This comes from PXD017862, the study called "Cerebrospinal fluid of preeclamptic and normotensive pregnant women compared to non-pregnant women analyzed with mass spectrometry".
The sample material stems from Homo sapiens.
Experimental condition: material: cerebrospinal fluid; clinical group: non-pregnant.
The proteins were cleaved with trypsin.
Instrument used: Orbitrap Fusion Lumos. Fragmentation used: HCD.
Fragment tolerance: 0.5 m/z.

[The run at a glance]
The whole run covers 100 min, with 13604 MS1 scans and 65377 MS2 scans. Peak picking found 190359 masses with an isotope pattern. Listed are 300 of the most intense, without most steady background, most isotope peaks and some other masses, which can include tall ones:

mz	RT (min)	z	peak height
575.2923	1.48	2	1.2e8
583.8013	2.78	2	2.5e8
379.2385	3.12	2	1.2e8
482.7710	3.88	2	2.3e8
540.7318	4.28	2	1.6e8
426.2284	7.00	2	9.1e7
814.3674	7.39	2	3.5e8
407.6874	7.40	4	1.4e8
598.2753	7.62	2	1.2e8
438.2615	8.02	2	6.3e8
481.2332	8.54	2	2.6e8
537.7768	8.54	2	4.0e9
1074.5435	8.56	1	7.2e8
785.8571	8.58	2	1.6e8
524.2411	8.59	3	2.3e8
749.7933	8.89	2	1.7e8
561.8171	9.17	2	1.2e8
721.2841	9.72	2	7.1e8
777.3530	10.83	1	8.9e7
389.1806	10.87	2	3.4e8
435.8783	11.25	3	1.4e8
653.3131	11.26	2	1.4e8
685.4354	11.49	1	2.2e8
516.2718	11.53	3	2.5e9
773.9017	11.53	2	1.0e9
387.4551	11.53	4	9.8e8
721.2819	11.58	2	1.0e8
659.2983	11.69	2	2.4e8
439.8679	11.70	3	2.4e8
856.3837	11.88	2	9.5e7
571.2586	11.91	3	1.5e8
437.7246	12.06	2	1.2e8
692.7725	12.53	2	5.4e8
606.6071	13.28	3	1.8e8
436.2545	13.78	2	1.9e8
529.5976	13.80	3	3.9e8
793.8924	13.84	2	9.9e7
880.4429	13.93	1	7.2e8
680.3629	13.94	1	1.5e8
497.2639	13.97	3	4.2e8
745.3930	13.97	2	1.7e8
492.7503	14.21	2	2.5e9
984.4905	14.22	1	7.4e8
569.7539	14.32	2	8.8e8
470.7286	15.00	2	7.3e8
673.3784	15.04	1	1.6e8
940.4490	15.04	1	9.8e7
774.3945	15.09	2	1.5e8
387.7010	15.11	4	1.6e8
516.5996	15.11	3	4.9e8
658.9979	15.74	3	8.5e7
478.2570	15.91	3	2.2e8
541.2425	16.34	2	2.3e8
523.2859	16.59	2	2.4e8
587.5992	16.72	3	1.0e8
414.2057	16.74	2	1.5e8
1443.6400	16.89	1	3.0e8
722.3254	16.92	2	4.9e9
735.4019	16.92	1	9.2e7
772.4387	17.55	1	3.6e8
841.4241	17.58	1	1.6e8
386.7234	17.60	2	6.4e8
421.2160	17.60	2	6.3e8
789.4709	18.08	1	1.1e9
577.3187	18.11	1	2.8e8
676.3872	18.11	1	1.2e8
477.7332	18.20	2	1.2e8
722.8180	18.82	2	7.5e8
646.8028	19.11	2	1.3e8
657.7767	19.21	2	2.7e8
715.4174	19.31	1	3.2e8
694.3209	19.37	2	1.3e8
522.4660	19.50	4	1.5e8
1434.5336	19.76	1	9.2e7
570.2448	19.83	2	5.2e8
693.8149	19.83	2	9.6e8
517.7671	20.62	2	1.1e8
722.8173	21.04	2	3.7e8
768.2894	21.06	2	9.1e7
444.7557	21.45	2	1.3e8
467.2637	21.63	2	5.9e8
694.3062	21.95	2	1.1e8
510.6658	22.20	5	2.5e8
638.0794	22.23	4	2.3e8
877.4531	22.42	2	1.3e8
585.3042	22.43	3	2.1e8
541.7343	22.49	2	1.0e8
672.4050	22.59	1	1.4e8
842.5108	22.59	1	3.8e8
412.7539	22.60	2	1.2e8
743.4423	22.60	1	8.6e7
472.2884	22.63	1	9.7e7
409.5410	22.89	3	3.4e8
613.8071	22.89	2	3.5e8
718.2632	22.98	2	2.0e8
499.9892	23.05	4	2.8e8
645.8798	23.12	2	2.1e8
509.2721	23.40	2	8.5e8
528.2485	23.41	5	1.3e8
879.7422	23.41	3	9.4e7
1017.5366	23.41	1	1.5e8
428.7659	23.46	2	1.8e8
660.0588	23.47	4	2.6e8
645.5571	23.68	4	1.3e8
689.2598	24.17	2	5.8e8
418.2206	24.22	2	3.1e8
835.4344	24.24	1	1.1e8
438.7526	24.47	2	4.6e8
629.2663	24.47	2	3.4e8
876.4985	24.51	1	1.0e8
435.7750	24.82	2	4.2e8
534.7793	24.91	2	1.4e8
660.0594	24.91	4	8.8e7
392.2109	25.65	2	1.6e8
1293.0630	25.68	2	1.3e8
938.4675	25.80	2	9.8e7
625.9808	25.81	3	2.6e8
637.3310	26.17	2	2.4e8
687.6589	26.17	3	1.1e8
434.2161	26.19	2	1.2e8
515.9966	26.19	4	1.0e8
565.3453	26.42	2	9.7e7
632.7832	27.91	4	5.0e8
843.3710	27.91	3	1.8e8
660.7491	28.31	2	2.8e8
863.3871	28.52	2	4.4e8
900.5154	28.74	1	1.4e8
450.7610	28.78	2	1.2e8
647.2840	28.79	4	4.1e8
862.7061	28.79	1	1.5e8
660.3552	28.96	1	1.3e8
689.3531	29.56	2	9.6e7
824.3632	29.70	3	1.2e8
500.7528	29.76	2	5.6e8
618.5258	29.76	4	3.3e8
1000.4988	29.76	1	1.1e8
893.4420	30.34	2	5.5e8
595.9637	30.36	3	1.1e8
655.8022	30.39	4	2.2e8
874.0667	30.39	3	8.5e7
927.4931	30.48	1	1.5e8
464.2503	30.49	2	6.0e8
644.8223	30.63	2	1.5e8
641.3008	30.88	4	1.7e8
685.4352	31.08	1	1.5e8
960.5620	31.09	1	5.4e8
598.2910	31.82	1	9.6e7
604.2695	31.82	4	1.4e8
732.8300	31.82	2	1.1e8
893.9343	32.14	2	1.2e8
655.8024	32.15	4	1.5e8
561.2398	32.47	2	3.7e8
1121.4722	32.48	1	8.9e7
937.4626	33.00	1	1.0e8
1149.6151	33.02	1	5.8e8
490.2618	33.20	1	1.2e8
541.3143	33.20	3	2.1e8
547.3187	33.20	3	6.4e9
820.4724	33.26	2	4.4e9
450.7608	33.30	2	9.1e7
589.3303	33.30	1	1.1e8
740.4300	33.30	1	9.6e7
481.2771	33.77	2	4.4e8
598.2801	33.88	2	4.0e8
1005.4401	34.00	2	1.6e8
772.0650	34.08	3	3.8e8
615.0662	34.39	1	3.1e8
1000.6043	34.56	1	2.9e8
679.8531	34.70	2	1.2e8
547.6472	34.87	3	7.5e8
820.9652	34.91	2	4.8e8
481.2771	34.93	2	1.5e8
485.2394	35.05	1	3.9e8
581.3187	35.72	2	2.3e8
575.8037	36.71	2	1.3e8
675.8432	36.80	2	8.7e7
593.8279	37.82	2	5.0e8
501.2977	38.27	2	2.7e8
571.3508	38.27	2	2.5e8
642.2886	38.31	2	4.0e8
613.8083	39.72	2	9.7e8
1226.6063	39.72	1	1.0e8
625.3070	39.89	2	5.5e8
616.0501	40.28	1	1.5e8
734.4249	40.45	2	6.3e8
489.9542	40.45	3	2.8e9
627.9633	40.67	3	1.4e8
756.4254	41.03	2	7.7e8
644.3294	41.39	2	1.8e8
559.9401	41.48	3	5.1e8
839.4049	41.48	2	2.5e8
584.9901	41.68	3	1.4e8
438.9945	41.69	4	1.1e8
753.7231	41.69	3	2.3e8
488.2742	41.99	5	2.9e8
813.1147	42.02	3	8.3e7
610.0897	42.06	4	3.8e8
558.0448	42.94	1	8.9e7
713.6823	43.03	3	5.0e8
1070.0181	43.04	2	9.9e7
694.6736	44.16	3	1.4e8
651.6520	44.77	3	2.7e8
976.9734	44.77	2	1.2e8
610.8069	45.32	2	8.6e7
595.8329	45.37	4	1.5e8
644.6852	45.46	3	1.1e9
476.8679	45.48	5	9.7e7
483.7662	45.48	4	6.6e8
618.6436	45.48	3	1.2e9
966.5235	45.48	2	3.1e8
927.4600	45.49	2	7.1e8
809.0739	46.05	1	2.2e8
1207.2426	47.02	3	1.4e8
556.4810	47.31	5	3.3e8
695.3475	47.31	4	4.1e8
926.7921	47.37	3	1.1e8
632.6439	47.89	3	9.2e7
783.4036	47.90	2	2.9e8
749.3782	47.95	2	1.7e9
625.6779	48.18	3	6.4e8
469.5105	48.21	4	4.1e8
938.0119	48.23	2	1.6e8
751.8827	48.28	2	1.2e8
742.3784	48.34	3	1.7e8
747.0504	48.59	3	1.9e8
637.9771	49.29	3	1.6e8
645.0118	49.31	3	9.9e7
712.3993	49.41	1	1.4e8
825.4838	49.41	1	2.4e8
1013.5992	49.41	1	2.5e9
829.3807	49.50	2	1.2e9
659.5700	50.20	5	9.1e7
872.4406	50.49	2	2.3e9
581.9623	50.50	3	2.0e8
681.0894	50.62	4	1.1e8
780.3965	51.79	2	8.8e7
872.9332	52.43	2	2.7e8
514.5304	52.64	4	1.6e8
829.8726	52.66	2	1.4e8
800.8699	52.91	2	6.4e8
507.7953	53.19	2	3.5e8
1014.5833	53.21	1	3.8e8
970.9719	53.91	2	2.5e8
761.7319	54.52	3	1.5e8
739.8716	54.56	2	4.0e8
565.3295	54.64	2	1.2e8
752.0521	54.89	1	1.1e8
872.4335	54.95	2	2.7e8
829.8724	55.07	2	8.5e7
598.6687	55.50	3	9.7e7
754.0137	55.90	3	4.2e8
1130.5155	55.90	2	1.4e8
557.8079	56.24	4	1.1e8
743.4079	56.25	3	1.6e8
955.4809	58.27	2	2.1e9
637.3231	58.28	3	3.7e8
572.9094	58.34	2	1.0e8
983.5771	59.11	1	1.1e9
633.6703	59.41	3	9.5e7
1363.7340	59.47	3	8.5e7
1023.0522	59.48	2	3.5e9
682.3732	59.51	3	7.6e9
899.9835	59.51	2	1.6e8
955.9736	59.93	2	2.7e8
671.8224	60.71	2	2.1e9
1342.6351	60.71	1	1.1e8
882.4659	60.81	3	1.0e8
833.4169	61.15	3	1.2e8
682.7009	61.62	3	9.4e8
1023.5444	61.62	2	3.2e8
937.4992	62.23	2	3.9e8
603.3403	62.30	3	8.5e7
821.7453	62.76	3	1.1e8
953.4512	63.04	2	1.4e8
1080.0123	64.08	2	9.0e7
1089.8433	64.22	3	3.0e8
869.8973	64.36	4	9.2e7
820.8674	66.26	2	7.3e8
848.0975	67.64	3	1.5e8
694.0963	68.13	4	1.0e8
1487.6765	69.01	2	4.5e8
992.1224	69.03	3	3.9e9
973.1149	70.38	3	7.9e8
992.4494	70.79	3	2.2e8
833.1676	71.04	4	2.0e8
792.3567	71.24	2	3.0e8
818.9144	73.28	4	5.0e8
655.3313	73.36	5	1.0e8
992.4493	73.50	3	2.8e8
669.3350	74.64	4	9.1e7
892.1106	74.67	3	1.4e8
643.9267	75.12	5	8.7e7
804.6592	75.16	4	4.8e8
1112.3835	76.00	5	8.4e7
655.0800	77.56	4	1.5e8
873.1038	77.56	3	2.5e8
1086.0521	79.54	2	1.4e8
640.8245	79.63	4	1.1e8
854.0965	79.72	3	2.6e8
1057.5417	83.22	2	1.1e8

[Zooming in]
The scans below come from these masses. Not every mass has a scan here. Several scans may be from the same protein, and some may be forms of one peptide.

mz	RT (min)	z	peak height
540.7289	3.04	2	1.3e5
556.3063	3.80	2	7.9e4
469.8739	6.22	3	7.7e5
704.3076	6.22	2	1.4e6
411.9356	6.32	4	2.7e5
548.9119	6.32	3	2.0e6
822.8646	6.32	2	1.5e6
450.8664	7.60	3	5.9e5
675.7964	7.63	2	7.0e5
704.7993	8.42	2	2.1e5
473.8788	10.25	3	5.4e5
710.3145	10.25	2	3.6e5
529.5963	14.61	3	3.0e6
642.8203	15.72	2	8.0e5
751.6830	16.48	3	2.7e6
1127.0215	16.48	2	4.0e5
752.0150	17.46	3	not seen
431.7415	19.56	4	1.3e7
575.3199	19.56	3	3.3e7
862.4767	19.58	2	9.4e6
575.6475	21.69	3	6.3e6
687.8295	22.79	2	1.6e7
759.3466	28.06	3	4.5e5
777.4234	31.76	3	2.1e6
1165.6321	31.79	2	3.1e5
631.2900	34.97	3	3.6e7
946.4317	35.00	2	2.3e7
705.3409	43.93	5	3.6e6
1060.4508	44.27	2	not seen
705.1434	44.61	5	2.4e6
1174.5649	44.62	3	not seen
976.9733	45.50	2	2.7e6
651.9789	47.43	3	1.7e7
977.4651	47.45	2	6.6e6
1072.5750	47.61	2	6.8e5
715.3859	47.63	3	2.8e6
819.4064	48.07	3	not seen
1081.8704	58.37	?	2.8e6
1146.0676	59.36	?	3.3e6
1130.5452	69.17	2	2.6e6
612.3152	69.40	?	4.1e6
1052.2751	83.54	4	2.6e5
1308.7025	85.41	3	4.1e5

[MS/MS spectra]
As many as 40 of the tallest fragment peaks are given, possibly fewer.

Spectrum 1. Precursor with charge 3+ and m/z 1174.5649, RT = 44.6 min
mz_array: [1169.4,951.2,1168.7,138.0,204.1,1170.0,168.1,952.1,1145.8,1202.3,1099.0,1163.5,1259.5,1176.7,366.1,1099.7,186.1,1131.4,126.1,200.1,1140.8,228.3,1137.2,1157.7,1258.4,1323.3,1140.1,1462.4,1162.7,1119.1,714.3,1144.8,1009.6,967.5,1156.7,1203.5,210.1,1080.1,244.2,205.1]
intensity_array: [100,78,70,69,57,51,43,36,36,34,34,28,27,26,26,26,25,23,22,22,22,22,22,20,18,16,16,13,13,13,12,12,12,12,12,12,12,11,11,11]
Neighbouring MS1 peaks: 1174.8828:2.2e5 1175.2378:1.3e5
What it could be:
1) NLNEKDYELLC(cam)LDGTRKPVEEYAN(deam)C(cam)HLAR (50%)
What each peak is:
ion	m/z
a2	200.1
b2-H2O	210.1
b2	228.3
b6	714.3
y16++	951.2
y27+++	1099.0
y19++	1145.8
prec-H2O+++	1168.7
y20++	1202.3
y21++	1258.4
b21++	1259.5
y22++	1323.3
y24++	1462.4

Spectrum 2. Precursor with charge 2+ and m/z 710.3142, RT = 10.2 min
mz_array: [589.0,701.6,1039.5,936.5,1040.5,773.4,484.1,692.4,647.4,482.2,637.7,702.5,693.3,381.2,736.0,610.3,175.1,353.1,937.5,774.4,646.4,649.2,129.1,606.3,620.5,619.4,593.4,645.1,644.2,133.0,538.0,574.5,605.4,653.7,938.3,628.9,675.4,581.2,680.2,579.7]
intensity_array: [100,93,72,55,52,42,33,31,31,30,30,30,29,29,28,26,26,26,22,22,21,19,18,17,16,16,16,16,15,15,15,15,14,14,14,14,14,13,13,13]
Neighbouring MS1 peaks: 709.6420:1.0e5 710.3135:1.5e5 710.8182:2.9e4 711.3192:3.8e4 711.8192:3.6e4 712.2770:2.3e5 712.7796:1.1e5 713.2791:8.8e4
What it could be:
1) GGEHCYYQGHIR (99%)
What each peak is:
ion	m/z
y1	175.1
a4	353.1
b4	381.2
y4	482.2
b5	484.1
y9++	589.0
y5-NH3	593.4
y5	610.3
b6	647.4
prec-H2O++	701.6
y6	773.4
y6 isotope	774.4
y7	936.5
y7 isotope	937.5
y8	1039.5
y8 isotope	1040.5

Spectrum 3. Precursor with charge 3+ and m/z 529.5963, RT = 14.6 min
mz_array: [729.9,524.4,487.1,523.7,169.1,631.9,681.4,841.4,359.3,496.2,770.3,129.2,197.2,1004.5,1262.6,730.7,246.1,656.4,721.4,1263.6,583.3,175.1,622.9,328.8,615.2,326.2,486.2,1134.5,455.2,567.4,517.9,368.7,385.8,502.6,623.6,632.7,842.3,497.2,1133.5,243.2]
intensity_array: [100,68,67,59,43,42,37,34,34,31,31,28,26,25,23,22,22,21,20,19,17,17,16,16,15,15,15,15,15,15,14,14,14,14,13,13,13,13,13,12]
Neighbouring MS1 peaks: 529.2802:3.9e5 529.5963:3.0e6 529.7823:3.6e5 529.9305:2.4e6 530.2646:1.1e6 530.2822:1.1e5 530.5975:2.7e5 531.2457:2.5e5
What it could be:
1) KPVEEYANC(cam)HLAR (99%)
What each peak is:
ion	m/z
y1	175.1
y2	246.1
y5++	328.8
y3	359.3
y6++	385.8
y12+++	487.1
y4	496.2
y4 isotope	497.2
y8++	502.6
prec-H2O+++	523.7
y9++	567.4
b5	583.3
b10++	615.2
y10-H2O++	622.9
y10++	631.9
y5	656.4
y11++	681.4
y12++	729.9
y6	770.3
y7	841.4
y7 isotope	842.3
y8	1004.5
y9	1133.5
y10	1262.6
y10 isotope	1263.6

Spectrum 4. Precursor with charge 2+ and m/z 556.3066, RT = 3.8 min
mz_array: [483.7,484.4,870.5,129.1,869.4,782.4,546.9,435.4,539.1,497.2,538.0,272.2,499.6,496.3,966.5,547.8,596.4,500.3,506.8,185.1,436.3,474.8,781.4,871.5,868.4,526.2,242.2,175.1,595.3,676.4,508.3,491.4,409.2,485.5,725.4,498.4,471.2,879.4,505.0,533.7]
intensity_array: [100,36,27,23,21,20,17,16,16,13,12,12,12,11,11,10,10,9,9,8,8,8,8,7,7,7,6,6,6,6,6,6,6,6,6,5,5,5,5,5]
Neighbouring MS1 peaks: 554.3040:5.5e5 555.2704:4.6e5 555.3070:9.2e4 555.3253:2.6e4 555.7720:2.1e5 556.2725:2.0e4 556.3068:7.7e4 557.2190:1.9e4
What it could be:
1) LKGHCQLGQK (95%)
What each peak is:
ion	m/z
y1-H2O	129.1
b2	242.2
b9++	483.7
b5	539.1
y6	676.4
y8	870.5
y8 isotope	871.5

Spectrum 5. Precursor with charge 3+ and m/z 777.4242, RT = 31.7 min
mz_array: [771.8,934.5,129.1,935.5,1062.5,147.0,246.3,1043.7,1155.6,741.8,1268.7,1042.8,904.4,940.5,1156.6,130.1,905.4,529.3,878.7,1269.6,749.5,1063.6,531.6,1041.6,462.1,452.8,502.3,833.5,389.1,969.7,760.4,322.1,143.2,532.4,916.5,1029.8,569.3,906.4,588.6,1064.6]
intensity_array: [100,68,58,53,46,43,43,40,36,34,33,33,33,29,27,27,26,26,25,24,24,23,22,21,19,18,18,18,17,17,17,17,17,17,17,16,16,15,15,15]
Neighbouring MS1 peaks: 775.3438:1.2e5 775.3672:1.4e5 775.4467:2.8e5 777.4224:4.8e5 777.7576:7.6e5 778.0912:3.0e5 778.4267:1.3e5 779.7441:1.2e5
What it could be:
1) GLTTRPGSGLTNIKTEEISEVK (99%)
What each peak is:
ion	m/z
y1-H2O	129.1
a2	143.2
y1	147.0
y2	246.3
y13+++	502.3
b5	529.3
b12-H2O++ or y16+++	569.3
y10++	588.6
b15++	749.5
y7	833.5
b17++	878.7
y8-H2O	916.5
y8	934.5
b10	940.5
b19-H2O++	969.7
b11	1041.6
b20++	1042.8
y9	1062.5
y9 isotope	1063.6
b12	1155.6
b12 isotope	1156.6
b13	1268.7
b13 isotope	1269.6

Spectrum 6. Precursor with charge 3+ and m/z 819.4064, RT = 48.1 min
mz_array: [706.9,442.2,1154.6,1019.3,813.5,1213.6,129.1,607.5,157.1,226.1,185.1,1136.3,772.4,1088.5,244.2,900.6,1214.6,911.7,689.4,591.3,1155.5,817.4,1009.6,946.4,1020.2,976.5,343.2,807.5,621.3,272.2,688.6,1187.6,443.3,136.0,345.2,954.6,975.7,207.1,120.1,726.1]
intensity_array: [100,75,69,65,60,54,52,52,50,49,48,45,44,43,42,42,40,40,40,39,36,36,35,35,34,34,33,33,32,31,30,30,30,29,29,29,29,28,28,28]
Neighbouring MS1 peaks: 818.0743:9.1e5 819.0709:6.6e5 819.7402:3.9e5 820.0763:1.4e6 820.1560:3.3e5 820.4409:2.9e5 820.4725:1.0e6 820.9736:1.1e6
What it could be:
1) AVIQHFQ(deam)EKVESLEQEAANER (35%)
2) AVIQ(deam)HFQEKVESLEQEAANER (20%)
What each peak is for the leading candidate:
ion	m/z
imm F	120.1
y1-H2O	157.1
y6++	345.2
b10++	591.3
y6	689.4
prec-H2O+++	813.5
y7	817.4
y8	946.4
b8 or y16++	954.6
b17-H2O++	975.7

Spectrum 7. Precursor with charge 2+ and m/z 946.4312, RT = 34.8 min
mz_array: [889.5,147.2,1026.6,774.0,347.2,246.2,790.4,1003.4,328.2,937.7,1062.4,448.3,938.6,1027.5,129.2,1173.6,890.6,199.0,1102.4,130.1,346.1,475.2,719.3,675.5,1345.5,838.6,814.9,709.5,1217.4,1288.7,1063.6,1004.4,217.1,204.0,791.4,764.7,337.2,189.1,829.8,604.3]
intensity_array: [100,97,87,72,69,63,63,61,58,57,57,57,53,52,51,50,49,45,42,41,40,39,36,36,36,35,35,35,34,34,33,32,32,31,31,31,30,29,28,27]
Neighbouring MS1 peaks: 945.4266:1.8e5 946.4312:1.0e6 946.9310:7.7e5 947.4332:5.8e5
What it could be:
1) DTEEEDFHVDQVTTVK (99%)
What each peak is:
ion	m/z
y1-H2O	129.2
y1	147.2
a2	189.1
b2-H2O	199.0
b2	217.1
y2	246.2
b3-H2O	328.2
b3	346.1
y3	347.2
y4	448.3
b4	475.2
b5	604.3
y6	675.5
y12++	709.5
b6	719.3
y13++	774.0
y7	790.4
y7 isotope	791.4
y14-H2O++ or y14-NH3++	829.8
y14++	838.6
y8	889.5
y8 isotope	890.6
prec-H2O++	937.7
b8	1003.4
b8 isotope	1004.4
y9	1026.6
y9 isotope	1027.5
b9	1102.4
y10	1173.6
b10	1217.4
y11	1288.7
b11	1345.5

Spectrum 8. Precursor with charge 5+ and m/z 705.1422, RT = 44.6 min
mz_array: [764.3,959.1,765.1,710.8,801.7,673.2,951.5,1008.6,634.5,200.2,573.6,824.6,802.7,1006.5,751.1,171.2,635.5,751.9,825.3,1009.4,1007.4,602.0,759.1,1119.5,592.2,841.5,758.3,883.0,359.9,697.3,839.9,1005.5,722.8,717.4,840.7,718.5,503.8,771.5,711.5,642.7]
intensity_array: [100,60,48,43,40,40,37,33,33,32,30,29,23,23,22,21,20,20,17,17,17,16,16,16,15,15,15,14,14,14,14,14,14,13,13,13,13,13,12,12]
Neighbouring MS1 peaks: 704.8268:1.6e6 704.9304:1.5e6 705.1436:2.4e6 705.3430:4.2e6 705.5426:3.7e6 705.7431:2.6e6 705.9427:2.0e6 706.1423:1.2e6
What it could be:
1) NLNEKDYELLC(cam)LDGTRKPVEEYAN(deam)C(cam)HLAR (35%)
What each peak is:
ion	m/z
a2	200.2
y17+++	673.2
b6-NH3 or b11++	697.3
y18+++	710.8
y19+++	764.3
y6	771.5
y20+++	801.7
y7-NH3	825.3
y16++	951.5
b16-H2O++	959.1
y8	1005.5
b8	1006.5
b8 isotope	1007.4
b9	1119.5

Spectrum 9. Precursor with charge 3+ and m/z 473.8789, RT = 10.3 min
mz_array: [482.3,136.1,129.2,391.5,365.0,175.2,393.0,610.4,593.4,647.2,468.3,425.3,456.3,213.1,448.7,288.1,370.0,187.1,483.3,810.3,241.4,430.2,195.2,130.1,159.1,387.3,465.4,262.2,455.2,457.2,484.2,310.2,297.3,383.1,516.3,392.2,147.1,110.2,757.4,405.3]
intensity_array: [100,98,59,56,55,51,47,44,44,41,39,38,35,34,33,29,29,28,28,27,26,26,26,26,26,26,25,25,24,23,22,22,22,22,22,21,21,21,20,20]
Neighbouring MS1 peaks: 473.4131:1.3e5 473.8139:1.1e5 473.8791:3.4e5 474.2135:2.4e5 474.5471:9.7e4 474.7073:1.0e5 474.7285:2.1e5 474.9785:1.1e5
Same neutral mass as scan 2, at another charge and at about the same time. A modification may sit on another residue here, which would move the fragments between the two sites. The peaks in common include that scan's y1, y4 and y5.
What it could be:
1) GEHC(cam)YYQGHIR (99%)
What each peak is:
ion	m/z
imm H	110.2
imm Y	136.1
a2	159.1
y1	175.2
b2	187.1
y3++	213.1
y2	288.1
y6++	387.3
y3	425.3
y10+++	455.2
y4	482.3
y4 isotope	483.3
y5	610.4
b5	647.2
b6	810.3

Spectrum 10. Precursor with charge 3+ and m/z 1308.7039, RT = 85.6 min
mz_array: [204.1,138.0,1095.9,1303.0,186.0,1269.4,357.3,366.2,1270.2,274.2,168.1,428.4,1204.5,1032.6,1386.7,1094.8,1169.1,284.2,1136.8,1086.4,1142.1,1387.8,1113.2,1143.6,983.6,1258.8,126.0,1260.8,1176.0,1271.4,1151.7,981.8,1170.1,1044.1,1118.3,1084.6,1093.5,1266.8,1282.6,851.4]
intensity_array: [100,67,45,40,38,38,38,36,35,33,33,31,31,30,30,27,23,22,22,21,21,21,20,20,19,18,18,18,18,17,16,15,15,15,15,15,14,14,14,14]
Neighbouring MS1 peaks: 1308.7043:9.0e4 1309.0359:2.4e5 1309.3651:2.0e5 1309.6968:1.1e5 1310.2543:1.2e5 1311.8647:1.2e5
What it could be:
1) LSITGTYDLKSVLGQLGITKVFSN(deam)GADLSGVTEEAPLK isolated at M+1 (90%)
What each peak is:
ion	m/z
y3	357.3
y4	428.4
b8	851.4
y20++	1032.6
b21++	1094.8
y11	1143.6
a11 or y33+++	1151.7
y12	1258.8
y25++	1266.8
b24++	1269.4
y14	1386.7
y14 isotope	1387.8

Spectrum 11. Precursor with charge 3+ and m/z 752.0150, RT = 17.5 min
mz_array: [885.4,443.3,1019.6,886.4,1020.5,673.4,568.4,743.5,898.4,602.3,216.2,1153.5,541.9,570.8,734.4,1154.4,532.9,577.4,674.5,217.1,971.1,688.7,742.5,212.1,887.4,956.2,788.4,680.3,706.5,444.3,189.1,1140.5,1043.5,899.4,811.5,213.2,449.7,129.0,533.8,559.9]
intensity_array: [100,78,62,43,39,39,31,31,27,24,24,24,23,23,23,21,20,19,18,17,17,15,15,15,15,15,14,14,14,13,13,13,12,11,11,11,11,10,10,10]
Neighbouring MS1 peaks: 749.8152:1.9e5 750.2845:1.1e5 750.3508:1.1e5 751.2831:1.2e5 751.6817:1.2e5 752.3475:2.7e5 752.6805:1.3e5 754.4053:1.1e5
What it could be:
1) SQPPEKTEESPSAPDAPTC(cam)PK isolated at M+1 (50%)
2) SQ(deam)PPEKTEESPSAPDAPTC(cam)PK (35%)
What each peak is for the leading candidate:
ion	m/z
b2	216.2
y8++	443.3
b8++	449.7
y11++	570.8
y5	602.3
y6	673.4
y6 isotope	674.5
y19+++	680.3
y14-H2O++	734.4
y14++	743.5
y7	788.4
y8	885.4
y8 isotope	886.4
y18++	971.1
y19++	1019.6
y10	1043.5
y11	1140.5

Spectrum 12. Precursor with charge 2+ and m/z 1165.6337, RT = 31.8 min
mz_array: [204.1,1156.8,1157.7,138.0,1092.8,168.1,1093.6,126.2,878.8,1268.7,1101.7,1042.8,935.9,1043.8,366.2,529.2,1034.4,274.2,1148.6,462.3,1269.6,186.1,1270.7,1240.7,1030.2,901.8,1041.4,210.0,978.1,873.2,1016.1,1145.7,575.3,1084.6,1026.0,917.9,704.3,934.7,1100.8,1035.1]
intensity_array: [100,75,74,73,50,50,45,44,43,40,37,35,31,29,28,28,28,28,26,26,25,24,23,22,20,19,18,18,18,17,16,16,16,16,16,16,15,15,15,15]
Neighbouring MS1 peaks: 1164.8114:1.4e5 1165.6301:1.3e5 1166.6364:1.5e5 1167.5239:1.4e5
The same neutral mass as scan 5, at another charge and at about the same time. The peaks in common include that scan's b5, b11, b13, b17++ and y8.
What it could be:
1) GLTTRPGSGLTNIKTEEISEVK (99%)
What each peak is:
ion	m/z
y4	462.3
b5	529.2
y5	575.3
y6	704.3
b17++	878.8
y17++	901.8
y8	934.7
y19++	1030.2
b11	1041.4
b21++	1092.8
prec-H2O++	1156.8
a13	1240.7
b13	1268.7
b13 isotope	1269.6

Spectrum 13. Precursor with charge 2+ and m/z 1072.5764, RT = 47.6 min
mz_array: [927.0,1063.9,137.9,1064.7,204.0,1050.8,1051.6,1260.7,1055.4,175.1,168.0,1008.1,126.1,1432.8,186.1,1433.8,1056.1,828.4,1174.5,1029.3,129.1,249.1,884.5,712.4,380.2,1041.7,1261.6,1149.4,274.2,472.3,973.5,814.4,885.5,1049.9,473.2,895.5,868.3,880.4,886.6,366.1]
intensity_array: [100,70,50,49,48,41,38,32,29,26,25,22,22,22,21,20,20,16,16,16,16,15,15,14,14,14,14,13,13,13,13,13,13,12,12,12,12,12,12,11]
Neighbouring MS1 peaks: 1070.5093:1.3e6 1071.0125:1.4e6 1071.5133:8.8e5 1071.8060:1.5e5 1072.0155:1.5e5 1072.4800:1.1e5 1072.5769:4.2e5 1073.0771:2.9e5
What it could be:
1) FCGTFRPAPLVAPGNQVTLR (90%)
What each peak is:
ion	m/z
y1	175.1
b6 or y6-H2O	712.4
b8	880.4
y8	884.5
prec-H2O++	1063.9
b12	1260.7
b12 isotope	1261.6
y14	1432.8
y14 isotope	1433.8

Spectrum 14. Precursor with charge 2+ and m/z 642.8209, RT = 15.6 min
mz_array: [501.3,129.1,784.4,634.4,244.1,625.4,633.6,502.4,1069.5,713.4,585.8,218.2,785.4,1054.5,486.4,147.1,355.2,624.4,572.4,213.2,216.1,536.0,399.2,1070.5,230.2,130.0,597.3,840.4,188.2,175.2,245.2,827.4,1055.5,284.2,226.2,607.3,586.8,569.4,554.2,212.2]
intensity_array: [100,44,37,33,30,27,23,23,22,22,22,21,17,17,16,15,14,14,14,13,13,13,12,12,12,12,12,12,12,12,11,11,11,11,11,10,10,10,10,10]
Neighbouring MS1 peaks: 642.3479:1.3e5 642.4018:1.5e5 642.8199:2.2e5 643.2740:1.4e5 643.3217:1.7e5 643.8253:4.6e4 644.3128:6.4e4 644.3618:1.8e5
What it could be:
1) NTGGKNPDPWAK (99%)
What each peak is:
ion	m/z
y1-H2O	129.1
y1	147.1
a2	188.2
b2	216.1
y2	218.2
y4	501.3
y4 isotope	502.4
b6-H2O	554.2
b6	572.4
y11++	585.8
y6	713.4
b8	784.4
b8 isotope	785.4
y7	827.4
y10	1069.5
y10 isotope	1070.5

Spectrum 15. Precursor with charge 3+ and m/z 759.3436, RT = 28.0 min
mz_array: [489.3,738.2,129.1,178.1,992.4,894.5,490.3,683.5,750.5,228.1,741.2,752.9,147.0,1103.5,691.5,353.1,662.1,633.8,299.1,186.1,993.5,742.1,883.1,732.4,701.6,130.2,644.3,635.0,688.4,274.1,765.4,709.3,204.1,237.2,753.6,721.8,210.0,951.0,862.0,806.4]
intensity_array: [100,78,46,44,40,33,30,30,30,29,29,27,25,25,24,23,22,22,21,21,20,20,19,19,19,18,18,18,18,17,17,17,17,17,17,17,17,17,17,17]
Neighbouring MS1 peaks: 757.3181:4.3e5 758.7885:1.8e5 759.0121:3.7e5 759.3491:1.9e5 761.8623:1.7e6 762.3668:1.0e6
What it could be:
1) LNM(ox)HMNVQN(deam)GKWDSDPSGTK (30%)
2) LNMHM(ox)NVQN(deam)GKWDSDPSGTK (25%)
3) LNMHM(ox)N(deam)VQNGKWDSDPSGTK (5%)
4) LN(deam)MHM(ox)NVQNGKWDSDPSGTK (5%)
What each peak is for the leading candidate:
ion	m/z
y1-H2O	129.1
y1	147.0
b2-H2O	210.0
b2	228.1
y5	489.3
y5 isotope	490.3
b11-H2O++	633.8
y18+++	683.5
y19+++	721.8
prec-H2O+++	753.6
y8	806.4
y16++	883.1
b15++	894.5
y9	992.4
y9 isotope	993.5
y10-NH3	1103.5

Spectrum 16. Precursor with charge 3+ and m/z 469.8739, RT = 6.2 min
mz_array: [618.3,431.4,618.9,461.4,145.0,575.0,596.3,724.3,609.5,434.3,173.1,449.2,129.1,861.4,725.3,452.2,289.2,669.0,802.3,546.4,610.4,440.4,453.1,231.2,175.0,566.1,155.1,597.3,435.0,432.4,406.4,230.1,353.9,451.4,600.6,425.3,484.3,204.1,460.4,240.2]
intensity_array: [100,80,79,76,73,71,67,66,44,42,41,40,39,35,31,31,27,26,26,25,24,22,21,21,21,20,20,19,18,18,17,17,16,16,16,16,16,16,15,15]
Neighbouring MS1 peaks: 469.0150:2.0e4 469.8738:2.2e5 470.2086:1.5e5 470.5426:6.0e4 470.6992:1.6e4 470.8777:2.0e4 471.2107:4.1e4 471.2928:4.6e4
What it could be:
1) ATSGTEHQFC(cam)GGR (99%)
What each peak is:
ion	m/z
a2	145.0
b2-H2O	155.1
b2	173.1
y1	175.0
y3	289.2
y7++	431.4
y4	449.2
y9++	546.4
y10++	575.0
y5	596.3
y5 isotope	597.3
y11++	618.3
y12++	669.0
y6	724.3
y6 isotope	725.3
y7	861.4

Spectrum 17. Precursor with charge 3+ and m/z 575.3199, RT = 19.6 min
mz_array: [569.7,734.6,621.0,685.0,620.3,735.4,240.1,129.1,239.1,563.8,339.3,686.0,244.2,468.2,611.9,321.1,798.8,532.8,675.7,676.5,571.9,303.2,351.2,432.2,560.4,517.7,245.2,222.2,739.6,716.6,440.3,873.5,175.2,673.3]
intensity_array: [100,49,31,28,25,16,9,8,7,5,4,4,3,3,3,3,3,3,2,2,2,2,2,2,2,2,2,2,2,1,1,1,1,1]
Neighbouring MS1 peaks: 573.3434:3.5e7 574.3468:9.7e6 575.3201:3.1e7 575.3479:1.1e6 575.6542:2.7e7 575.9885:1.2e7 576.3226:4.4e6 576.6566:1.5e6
What it could be:
1) QKVEPLRAELQEGAR (99%)
What each peak is:
ion	m/z
b2++	129.1
b2-H2O	239.1
b2-NH3	240.1
b4-NH3	468.2
y14+++	532.8
prec-H2O+++	569.7
y10++	571.9
y11++	620.3
y12++	685.0
y13++	734.6
y14++	798.8
y8	873.5

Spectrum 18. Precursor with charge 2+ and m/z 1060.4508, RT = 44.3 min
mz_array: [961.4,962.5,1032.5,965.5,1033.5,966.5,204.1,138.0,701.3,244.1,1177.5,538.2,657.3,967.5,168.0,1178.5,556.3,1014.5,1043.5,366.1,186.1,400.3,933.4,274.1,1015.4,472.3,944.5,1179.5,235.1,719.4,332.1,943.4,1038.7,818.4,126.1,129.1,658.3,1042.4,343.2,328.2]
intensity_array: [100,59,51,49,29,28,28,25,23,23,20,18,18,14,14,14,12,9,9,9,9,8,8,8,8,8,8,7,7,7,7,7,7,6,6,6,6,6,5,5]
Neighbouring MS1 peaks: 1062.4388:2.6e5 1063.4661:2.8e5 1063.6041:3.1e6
What it could be:
1) DFSEDQGYPDPPNPC(cam)PVGK isolated at M+1 (80%)
What each peak is:
ion	m/z
y1-H2O	129.1
y2-H2O	186.1
y2	204.1
a2	235.1
b3-H2O	332.1
y4	400.3
y6	657.3
y6 isotope	658.3
y9	965.5
y9 isotope	966.5
y11	1177.5
y11 isotope	1178.5

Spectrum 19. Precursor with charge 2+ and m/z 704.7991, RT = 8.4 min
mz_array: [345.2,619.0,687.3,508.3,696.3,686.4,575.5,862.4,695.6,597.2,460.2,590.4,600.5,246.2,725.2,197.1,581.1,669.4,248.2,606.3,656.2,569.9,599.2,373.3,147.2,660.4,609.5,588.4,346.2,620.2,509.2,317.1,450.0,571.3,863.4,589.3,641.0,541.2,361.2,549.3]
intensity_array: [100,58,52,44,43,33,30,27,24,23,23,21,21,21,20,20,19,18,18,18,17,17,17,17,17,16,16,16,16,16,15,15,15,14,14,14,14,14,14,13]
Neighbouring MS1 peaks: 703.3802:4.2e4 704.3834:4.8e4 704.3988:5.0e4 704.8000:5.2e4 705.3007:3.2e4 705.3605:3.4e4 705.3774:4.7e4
What it could be:
1) ATSGTEHQ(deam)FC(cam)GGR (80%)
What each peak is:
ion	m/z
b4	317.1
y10++	575.5
y11++	619.0
y12++	669.4
y6	725.2
y7	862.4
y7 isotope	863.4

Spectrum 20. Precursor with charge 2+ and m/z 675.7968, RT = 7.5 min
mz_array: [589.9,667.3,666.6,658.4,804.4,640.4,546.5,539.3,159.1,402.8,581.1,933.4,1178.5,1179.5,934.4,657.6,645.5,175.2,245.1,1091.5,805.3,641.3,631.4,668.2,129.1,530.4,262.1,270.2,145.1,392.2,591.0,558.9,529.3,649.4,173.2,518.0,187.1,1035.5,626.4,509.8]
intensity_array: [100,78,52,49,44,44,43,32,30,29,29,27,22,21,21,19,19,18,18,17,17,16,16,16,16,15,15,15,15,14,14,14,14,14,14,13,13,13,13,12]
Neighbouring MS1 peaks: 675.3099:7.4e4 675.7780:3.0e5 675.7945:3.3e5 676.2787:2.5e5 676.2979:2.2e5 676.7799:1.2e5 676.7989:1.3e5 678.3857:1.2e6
Against scan 16, this peptide measures about 57.02 Da lighter. Recurring here: scan 16's b2 and y1. Shifted by that mass, divided by the ion's charge: scan 16's y4 to 392.2, y5 to 539.3, y6 to 667.3, y7 to 804.4, y7++ to 402.8.
What it could be:
1) ATSGTEHQFCGGR (99%)
What each peak is:
ion	m/z
a2	145.1
b2	173.2
y1	175.2
y4	392.2
y7++	402.8
y9++	518.0
b6-H2O	529.3
y5	539.3
y10++	546.5
y11++	589.9
y12-H2O++	631.4
y12++	640.4
prec-H2O++	666.6
y6	667.3
y6 isotope	668.2
y7	804.4
y7 isotope	805.3
y8	933.4
y8 isotope	934.4
y10	1091.5
y11	1178.5

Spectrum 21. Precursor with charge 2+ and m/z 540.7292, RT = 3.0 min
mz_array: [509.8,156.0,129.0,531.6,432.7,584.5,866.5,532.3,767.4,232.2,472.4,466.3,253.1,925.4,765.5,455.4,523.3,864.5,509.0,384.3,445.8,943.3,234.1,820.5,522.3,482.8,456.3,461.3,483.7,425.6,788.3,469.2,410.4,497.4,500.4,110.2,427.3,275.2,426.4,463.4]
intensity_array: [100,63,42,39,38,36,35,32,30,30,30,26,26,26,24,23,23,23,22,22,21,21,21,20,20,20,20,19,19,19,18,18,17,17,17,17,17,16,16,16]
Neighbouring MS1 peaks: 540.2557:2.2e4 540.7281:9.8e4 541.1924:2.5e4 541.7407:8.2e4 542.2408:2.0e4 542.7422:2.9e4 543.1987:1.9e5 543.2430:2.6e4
What it could be:
1) HDSGYEVHH (90%)
What each peak is:
ion	m/z
y1	156.0
b2	253.1
y2-H2O	275.2
b8++ or y8-H2O++	463.4
y8++	472.4
prec-H2O++	531.6
b7	788.3
b8	925.4
y8	943.3

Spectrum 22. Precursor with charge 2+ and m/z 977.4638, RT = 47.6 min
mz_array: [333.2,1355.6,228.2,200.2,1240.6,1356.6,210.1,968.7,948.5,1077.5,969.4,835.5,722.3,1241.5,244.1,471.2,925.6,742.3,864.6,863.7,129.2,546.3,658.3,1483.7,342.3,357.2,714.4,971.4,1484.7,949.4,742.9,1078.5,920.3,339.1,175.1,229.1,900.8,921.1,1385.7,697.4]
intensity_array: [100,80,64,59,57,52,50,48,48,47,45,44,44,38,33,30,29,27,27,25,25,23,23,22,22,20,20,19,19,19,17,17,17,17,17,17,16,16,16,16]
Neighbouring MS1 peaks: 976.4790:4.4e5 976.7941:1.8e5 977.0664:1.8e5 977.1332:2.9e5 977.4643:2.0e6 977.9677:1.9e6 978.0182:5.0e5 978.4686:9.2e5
What it could be: no confident match

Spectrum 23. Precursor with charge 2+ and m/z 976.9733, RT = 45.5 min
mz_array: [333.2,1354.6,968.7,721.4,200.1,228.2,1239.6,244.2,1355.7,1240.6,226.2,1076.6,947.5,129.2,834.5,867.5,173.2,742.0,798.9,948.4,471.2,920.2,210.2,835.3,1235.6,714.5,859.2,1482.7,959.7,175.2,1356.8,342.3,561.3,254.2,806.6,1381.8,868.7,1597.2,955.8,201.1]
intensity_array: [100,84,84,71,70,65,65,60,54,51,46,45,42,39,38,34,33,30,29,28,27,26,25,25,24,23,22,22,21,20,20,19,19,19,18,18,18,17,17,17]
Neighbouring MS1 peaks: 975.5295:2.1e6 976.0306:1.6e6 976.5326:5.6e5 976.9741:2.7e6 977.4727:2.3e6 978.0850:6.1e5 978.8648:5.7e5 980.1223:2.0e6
What it could be:
1) NLNEKDYELLC(cam)LDGTR (99%)
What each peak is:
ion	m/z
y1	175.2
a2	200.1
b2-H2O	210.2
b2	228.2
y3	333.2
b3	342.3
b4	471.2
y5	561.3
b6	714.5
y6	721.4
y12++	742.0
y13++	806.6
y7	834.5
y7 isotope	835.3
y15++	920.2
y8	947.5
y8 isotope	948.4
y9	1076.6
y10	1239.6
y10 isotope	1240.6
y11	1354.6
y11 isotope	1355.7
y12	1482.7

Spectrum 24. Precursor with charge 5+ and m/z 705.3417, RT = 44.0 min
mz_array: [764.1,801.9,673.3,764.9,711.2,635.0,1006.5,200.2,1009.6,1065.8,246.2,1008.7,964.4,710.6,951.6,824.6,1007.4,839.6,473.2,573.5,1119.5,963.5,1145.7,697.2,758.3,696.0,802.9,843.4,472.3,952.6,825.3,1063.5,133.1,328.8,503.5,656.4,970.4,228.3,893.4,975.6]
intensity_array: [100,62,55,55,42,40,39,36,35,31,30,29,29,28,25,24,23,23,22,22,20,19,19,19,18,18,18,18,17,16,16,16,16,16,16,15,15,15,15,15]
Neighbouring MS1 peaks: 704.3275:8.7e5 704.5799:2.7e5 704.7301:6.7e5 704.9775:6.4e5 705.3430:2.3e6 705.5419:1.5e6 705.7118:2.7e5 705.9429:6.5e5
What it could be:
1) NLNEKDYELLC(cam)LDGTRKPVEEYAN(deam)C(cam)HLAR isolated at M+1 (85%)
What each peak is:
ion	m/z
a2	200.2
b2 or y2-H2O	228.3
y2	246.2
y5++	328.8
y8++	503.5
y16+++	635.0
y5	656.4
y17+++	673.3
b11++ or b6-NH3	697.2
y19+++	764.1
y20+++	801.9
y7-NH3	825.3
b14++ or y21+++	839.6
y16++	951.6
b8	1006.5
b8 isotope	1007.4
y18++	1065.8
b9	1119.5
y19++	1145.7

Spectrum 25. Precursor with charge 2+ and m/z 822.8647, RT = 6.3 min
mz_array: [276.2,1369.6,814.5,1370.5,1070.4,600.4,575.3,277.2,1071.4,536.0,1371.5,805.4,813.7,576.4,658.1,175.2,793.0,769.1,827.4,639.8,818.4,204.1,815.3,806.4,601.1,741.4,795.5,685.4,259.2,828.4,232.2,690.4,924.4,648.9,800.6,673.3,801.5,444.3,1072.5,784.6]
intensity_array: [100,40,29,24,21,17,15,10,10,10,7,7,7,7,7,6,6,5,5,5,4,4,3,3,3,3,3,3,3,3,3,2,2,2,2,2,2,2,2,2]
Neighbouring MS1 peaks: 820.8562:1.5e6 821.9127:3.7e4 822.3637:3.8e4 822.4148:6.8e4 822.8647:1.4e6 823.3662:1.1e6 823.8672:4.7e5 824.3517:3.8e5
What it could be:
1) SGGEDESRHDALDTR (99%)
What each peak is:
ion	m/z
y1	175.2
y2-NH3	259.2
y2	276.2
y9++ or b10++	536.0
y5	575.3
y5 isotope	576.4
y10++	600.4
y11-H2O++	648.9
y6-NH3	673.3
b13++	685.4
y6	690.4
b8	818.4
y7	827.4
y7 isotope	828.4
b10	1070.4
b10 isotope	1071.4
b13	1369.6
b13 isotope	1370.5

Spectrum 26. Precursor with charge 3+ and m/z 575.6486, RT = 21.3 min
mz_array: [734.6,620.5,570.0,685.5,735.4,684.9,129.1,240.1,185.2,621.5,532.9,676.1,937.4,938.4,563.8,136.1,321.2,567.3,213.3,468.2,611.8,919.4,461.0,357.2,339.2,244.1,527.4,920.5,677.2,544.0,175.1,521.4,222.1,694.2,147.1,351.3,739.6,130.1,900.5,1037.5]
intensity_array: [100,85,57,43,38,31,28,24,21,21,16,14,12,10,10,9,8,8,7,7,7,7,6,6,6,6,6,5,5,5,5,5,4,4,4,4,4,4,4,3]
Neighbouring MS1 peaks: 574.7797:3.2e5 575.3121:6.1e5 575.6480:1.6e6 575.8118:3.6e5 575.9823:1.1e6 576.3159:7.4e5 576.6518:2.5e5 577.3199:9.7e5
What it could be: no confident match

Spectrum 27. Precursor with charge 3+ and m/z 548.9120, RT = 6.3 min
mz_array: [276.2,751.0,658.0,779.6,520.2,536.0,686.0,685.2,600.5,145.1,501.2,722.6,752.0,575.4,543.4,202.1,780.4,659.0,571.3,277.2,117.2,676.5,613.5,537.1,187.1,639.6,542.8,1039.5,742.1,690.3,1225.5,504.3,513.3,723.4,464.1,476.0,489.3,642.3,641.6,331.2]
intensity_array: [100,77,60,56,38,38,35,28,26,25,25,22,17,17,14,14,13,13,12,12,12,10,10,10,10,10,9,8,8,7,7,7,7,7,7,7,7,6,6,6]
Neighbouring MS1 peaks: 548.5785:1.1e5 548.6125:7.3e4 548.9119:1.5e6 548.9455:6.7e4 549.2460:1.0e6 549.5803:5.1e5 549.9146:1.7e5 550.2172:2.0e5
The same neutral mass as scan 25, at another charge and at about the same time. The peaks in common include that scan's b13++, y2, y5, y6 and y10++.
What it could be:
1) SGGEDESRHDALDTR (99%)
What each peak is:
ion	m/z
a2	117.2
b2	145.1
b3	202.1
y2	276.2
b4	331.2
y13+++	501.2
y4	504.3
y14+++	520.2
y9++ or b10++	536.0
b11++	571.3
y5	575.4
y10++	600.5
y11++	658.0
b13-H2O++	676.5
b13++	685.2
y6	690.3
y12++	722.6
y13-H2O++	742.1
y13++	751.0
y14++	779.6

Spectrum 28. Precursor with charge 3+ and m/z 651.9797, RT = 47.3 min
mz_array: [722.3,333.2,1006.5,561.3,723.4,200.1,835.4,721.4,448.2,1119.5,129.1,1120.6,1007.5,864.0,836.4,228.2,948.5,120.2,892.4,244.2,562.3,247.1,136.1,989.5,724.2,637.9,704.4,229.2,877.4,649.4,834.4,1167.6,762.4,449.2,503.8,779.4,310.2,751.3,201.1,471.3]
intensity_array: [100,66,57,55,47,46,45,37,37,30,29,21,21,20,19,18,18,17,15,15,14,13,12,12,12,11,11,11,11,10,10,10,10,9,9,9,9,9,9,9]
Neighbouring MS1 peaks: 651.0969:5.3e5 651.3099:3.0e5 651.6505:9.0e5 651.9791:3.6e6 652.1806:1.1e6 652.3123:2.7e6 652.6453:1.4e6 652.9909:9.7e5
What it could be: not identified

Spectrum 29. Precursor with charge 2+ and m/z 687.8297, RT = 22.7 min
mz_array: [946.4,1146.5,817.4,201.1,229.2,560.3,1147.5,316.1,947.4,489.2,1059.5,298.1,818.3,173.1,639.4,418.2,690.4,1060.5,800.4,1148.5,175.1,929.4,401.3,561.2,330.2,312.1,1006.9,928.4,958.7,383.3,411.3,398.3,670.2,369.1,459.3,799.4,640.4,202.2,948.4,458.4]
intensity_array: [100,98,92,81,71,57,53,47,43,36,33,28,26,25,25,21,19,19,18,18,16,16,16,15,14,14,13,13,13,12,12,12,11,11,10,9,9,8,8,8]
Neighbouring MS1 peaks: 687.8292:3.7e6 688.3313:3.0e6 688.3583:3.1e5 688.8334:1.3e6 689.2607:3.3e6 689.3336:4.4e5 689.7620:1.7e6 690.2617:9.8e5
What it could be:
1) VESLEQEAANER (99%)
What each peak is:
ion	m/z
y1	175.1
a2	201.1
b2	229.2
b3-H2O	298.1
b3	316.1
b4-H2O	411.3
y3	418.2
y4	489.2
y5	560.3
y5 isotope	561.2
y7-H2O	799.4
y7-NH3	800.4
y7	817.4
y7 isotope	818.3
y8-H2O	928.4
y8-NH3 or a9	929.4
y8	946.4
y8 isotope	947.4
y9	1059.5
y9 isotope	1060.5
y10	1146.5
y10 isotope	1147.5

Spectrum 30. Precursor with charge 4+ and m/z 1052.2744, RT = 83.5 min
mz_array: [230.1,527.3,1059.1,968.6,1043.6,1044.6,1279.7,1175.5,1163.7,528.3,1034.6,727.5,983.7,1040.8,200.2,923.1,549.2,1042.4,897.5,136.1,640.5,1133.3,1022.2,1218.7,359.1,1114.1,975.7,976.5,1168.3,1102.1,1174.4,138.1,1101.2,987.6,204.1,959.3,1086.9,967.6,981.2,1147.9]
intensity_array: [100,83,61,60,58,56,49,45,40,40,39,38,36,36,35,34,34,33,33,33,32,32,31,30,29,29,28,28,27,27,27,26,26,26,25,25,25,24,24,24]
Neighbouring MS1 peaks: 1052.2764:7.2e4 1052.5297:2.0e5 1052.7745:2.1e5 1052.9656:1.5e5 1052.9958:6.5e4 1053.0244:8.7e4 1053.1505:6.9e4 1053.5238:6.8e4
What it could be:
1) GIFGDHPGHSYGDLPGPSPAQLFQDSGLLYLAQELPAPSR isolated at M+1 (90%)
What each peak is:
ion	m/z
imm Y	136.1
y3	359.1
y5	527.3
y6	640.5
b14++	727.5
y8	897.5
y9	968.6
b10-H2O	987.6
b30+++	1042.4
b22++	1101.2
b23++	1174.4

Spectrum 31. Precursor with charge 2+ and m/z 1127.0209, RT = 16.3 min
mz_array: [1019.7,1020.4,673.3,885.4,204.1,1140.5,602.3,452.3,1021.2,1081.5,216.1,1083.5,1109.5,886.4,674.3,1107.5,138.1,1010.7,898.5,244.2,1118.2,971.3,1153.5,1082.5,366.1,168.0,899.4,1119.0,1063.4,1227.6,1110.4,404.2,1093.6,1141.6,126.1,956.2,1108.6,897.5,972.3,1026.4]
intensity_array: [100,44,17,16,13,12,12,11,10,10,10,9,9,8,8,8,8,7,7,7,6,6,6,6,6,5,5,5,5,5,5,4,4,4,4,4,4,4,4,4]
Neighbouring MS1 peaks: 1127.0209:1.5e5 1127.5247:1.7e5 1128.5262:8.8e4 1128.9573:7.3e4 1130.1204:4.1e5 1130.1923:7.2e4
What it could be:
1) SQPPEKTEESPSAPDAPTC(cam)PK (99%)
What each peak is:
ion	m/z
b2	216.1
y2	244.2
y3	404.2
y5	602.3
y6	673.3
y6 isotope	674.3
y8	885.4
y8 isotope	886.4
b8	897.5
y19++	1019.7
y20++	1083.5
prec-H2O++	1118.2
y11	1140.5
y11 isotope	1141.6
y12	1227.6

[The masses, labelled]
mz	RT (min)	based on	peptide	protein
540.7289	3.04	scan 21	HDSGYEVHH	APP
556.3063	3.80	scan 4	LKGHCQLGQK	C6
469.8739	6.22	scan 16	ATSGTEHQFC(cam)GGR	PCOLCE
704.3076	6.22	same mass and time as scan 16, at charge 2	ATSGTEHQFC(cam)GGR	PCOLCE
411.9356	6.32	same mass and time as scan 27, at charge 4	SGGEDESRHDALDTR	ADAM22
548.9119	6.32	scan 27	SGGEDESRHDALDTR	ADAM22
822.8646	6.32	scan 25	SGGEDESRHDALDTR	ADAM22
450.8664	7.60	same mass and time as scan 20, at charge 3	ATSGTEHQFCGGR	PCOLCE
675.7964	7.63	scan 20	ATSGTEHQFCGGR	PCOLCE
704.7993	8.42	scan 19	ATSGTEHQ(deam)FC(cam)GGR (uncertain)	PCOLCE, if the peptide is right
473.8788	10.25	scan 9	GEHC(cam)YYQGHIR	ADAM22
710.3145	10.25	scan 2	GGEHCYYQGHIR	ADAM22
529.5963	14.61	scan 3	KPVEEYANC(cam)HLAR	TF
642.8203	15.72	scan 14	NTGGKNPDPWAK	TF
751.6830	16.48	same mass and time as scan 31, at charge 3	SQPPEKTEESPSAPDAPTC(cam)PK	PCOLCE
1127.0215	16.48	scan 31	SQPPEKTEESPSAPDAPTC(cam)PK	PCOLCE
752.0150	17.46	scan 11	SQPPEKTEESPSAPDAPTC(cam)PK isolated at M+1 (uncertain)	PCOLCE
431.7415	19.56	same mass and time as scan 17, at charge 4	QKVEPLRAELQEGAR	APOA1
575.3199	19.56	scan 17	QKVEPLRAELQEGAR	APOA1
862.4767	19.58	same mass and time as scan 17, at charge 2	QKVEPLRAELQEGAR	APOA1
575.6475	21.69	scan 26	no label	-
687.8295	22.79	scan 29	VESLEQEAANER	APP
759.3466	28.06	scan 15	LNM(ox)HMNVQN(deam)GKWDSDPSGTK (only a guess)	APP, if the peptide is right
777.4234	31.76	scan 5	GLTTRPGSGLTNIKTEEISEVK	APP
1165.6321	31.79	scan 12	GLTTRPGSGLTNIKTEEISEVK	APP
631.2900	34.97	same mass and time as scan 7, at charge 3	DTEEEDFHVDQVTTVK	SERPINA1
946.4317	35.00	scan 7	DTEEEDFHVDQVTTVK	SERPINA1
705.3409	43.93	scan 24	NLNEKDYELLC(cam)LDGTRKPVEEYAN(deam)C(cam)HLAR isolated at M+1	TF
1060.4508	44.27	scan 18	DFSEDQGYPDPPNPC(cam)PVGK isolated at M+1 (uncertain)	SCG5, if the peptide is right
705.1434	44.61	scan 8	NLNEKDYELLC(cam)LDGTRKPVEEYAN(deam)C(cam)HLAR (only a guess)	TF, if the peptide is right
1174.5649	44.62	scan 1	NLNEKDYELLC(cam)LDGTRKPVEEYAN(deam)C(cam)HLAR (uncertain)	TF, if the peptide is right
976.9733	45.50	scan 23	NLNEKDYELLC(cam)LDGTR	TF
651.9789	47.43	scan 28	no label	-
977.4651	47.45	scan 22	no label	-
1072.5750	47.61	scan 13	FCGTFRPAPLVAPGNQVTLR	PCOLCE
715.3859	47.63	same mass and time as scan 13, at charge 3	FCGTFRPAPLVAPGNQVTLR	PCOLCE
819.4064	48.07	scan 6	AVIQHFQ(deam)EKVESLEQEAANER (only a guess)	APP, if the peptide is right
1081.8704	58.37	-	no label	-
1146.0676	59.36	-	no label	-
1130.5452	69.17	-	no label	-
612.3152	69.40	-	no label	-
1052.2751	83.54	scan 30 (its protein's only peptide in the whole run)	GIFGDHPGHSYGDLPGPSPAQLFQDSGLLYLAQELPAPSR isolated at M+1	PTPRN (rests on one peptide)
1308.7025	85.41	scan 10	LSITGTYDLKSVLGQLGITKVFSN(deam)GADLSGVTEEAPLK isolated at M+1	SERPINA1

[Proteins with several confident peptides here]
- Scans 2, 9, 25 and 27: 3 peptides of Disintegrin and metalloproteinase domain-containing protein 22 (ADAM22, Q9P0K1). These scans cover residues 59-73 and 131-142 of its 906 residues.
- Scans 3, 14, 23 and 24: 4 peptides of Serotransferrin (TF, P02787). These scans cover residues 560-600 of its 698 residues. Scans 1 and 8 may belong here too.
- Scans 5, 12, 21 and 29: 3 peptides of Amyloid-beta precursor protein (APP, P05067). These scans cover residues 439-450, 649-670 and 677-685 of its 770 residues. Scans 6 and 15 may belong here too.
- Scans 7 and 10: 2 peptides of Alpha-1-antitrypsin (SERPINA1, P01009). These scans cover residues 226-241 and 315-352 of its 418 residues.
- Scans 11, 13, 16, 20 and 31: 3 peptides of Procollagen C-endopeptidase enhancer 1 (PCOLCE, Q15113). These scans cover residues 111-130, 150-162 and 300-320 of its 449 residues. Scan 19 may belong here too.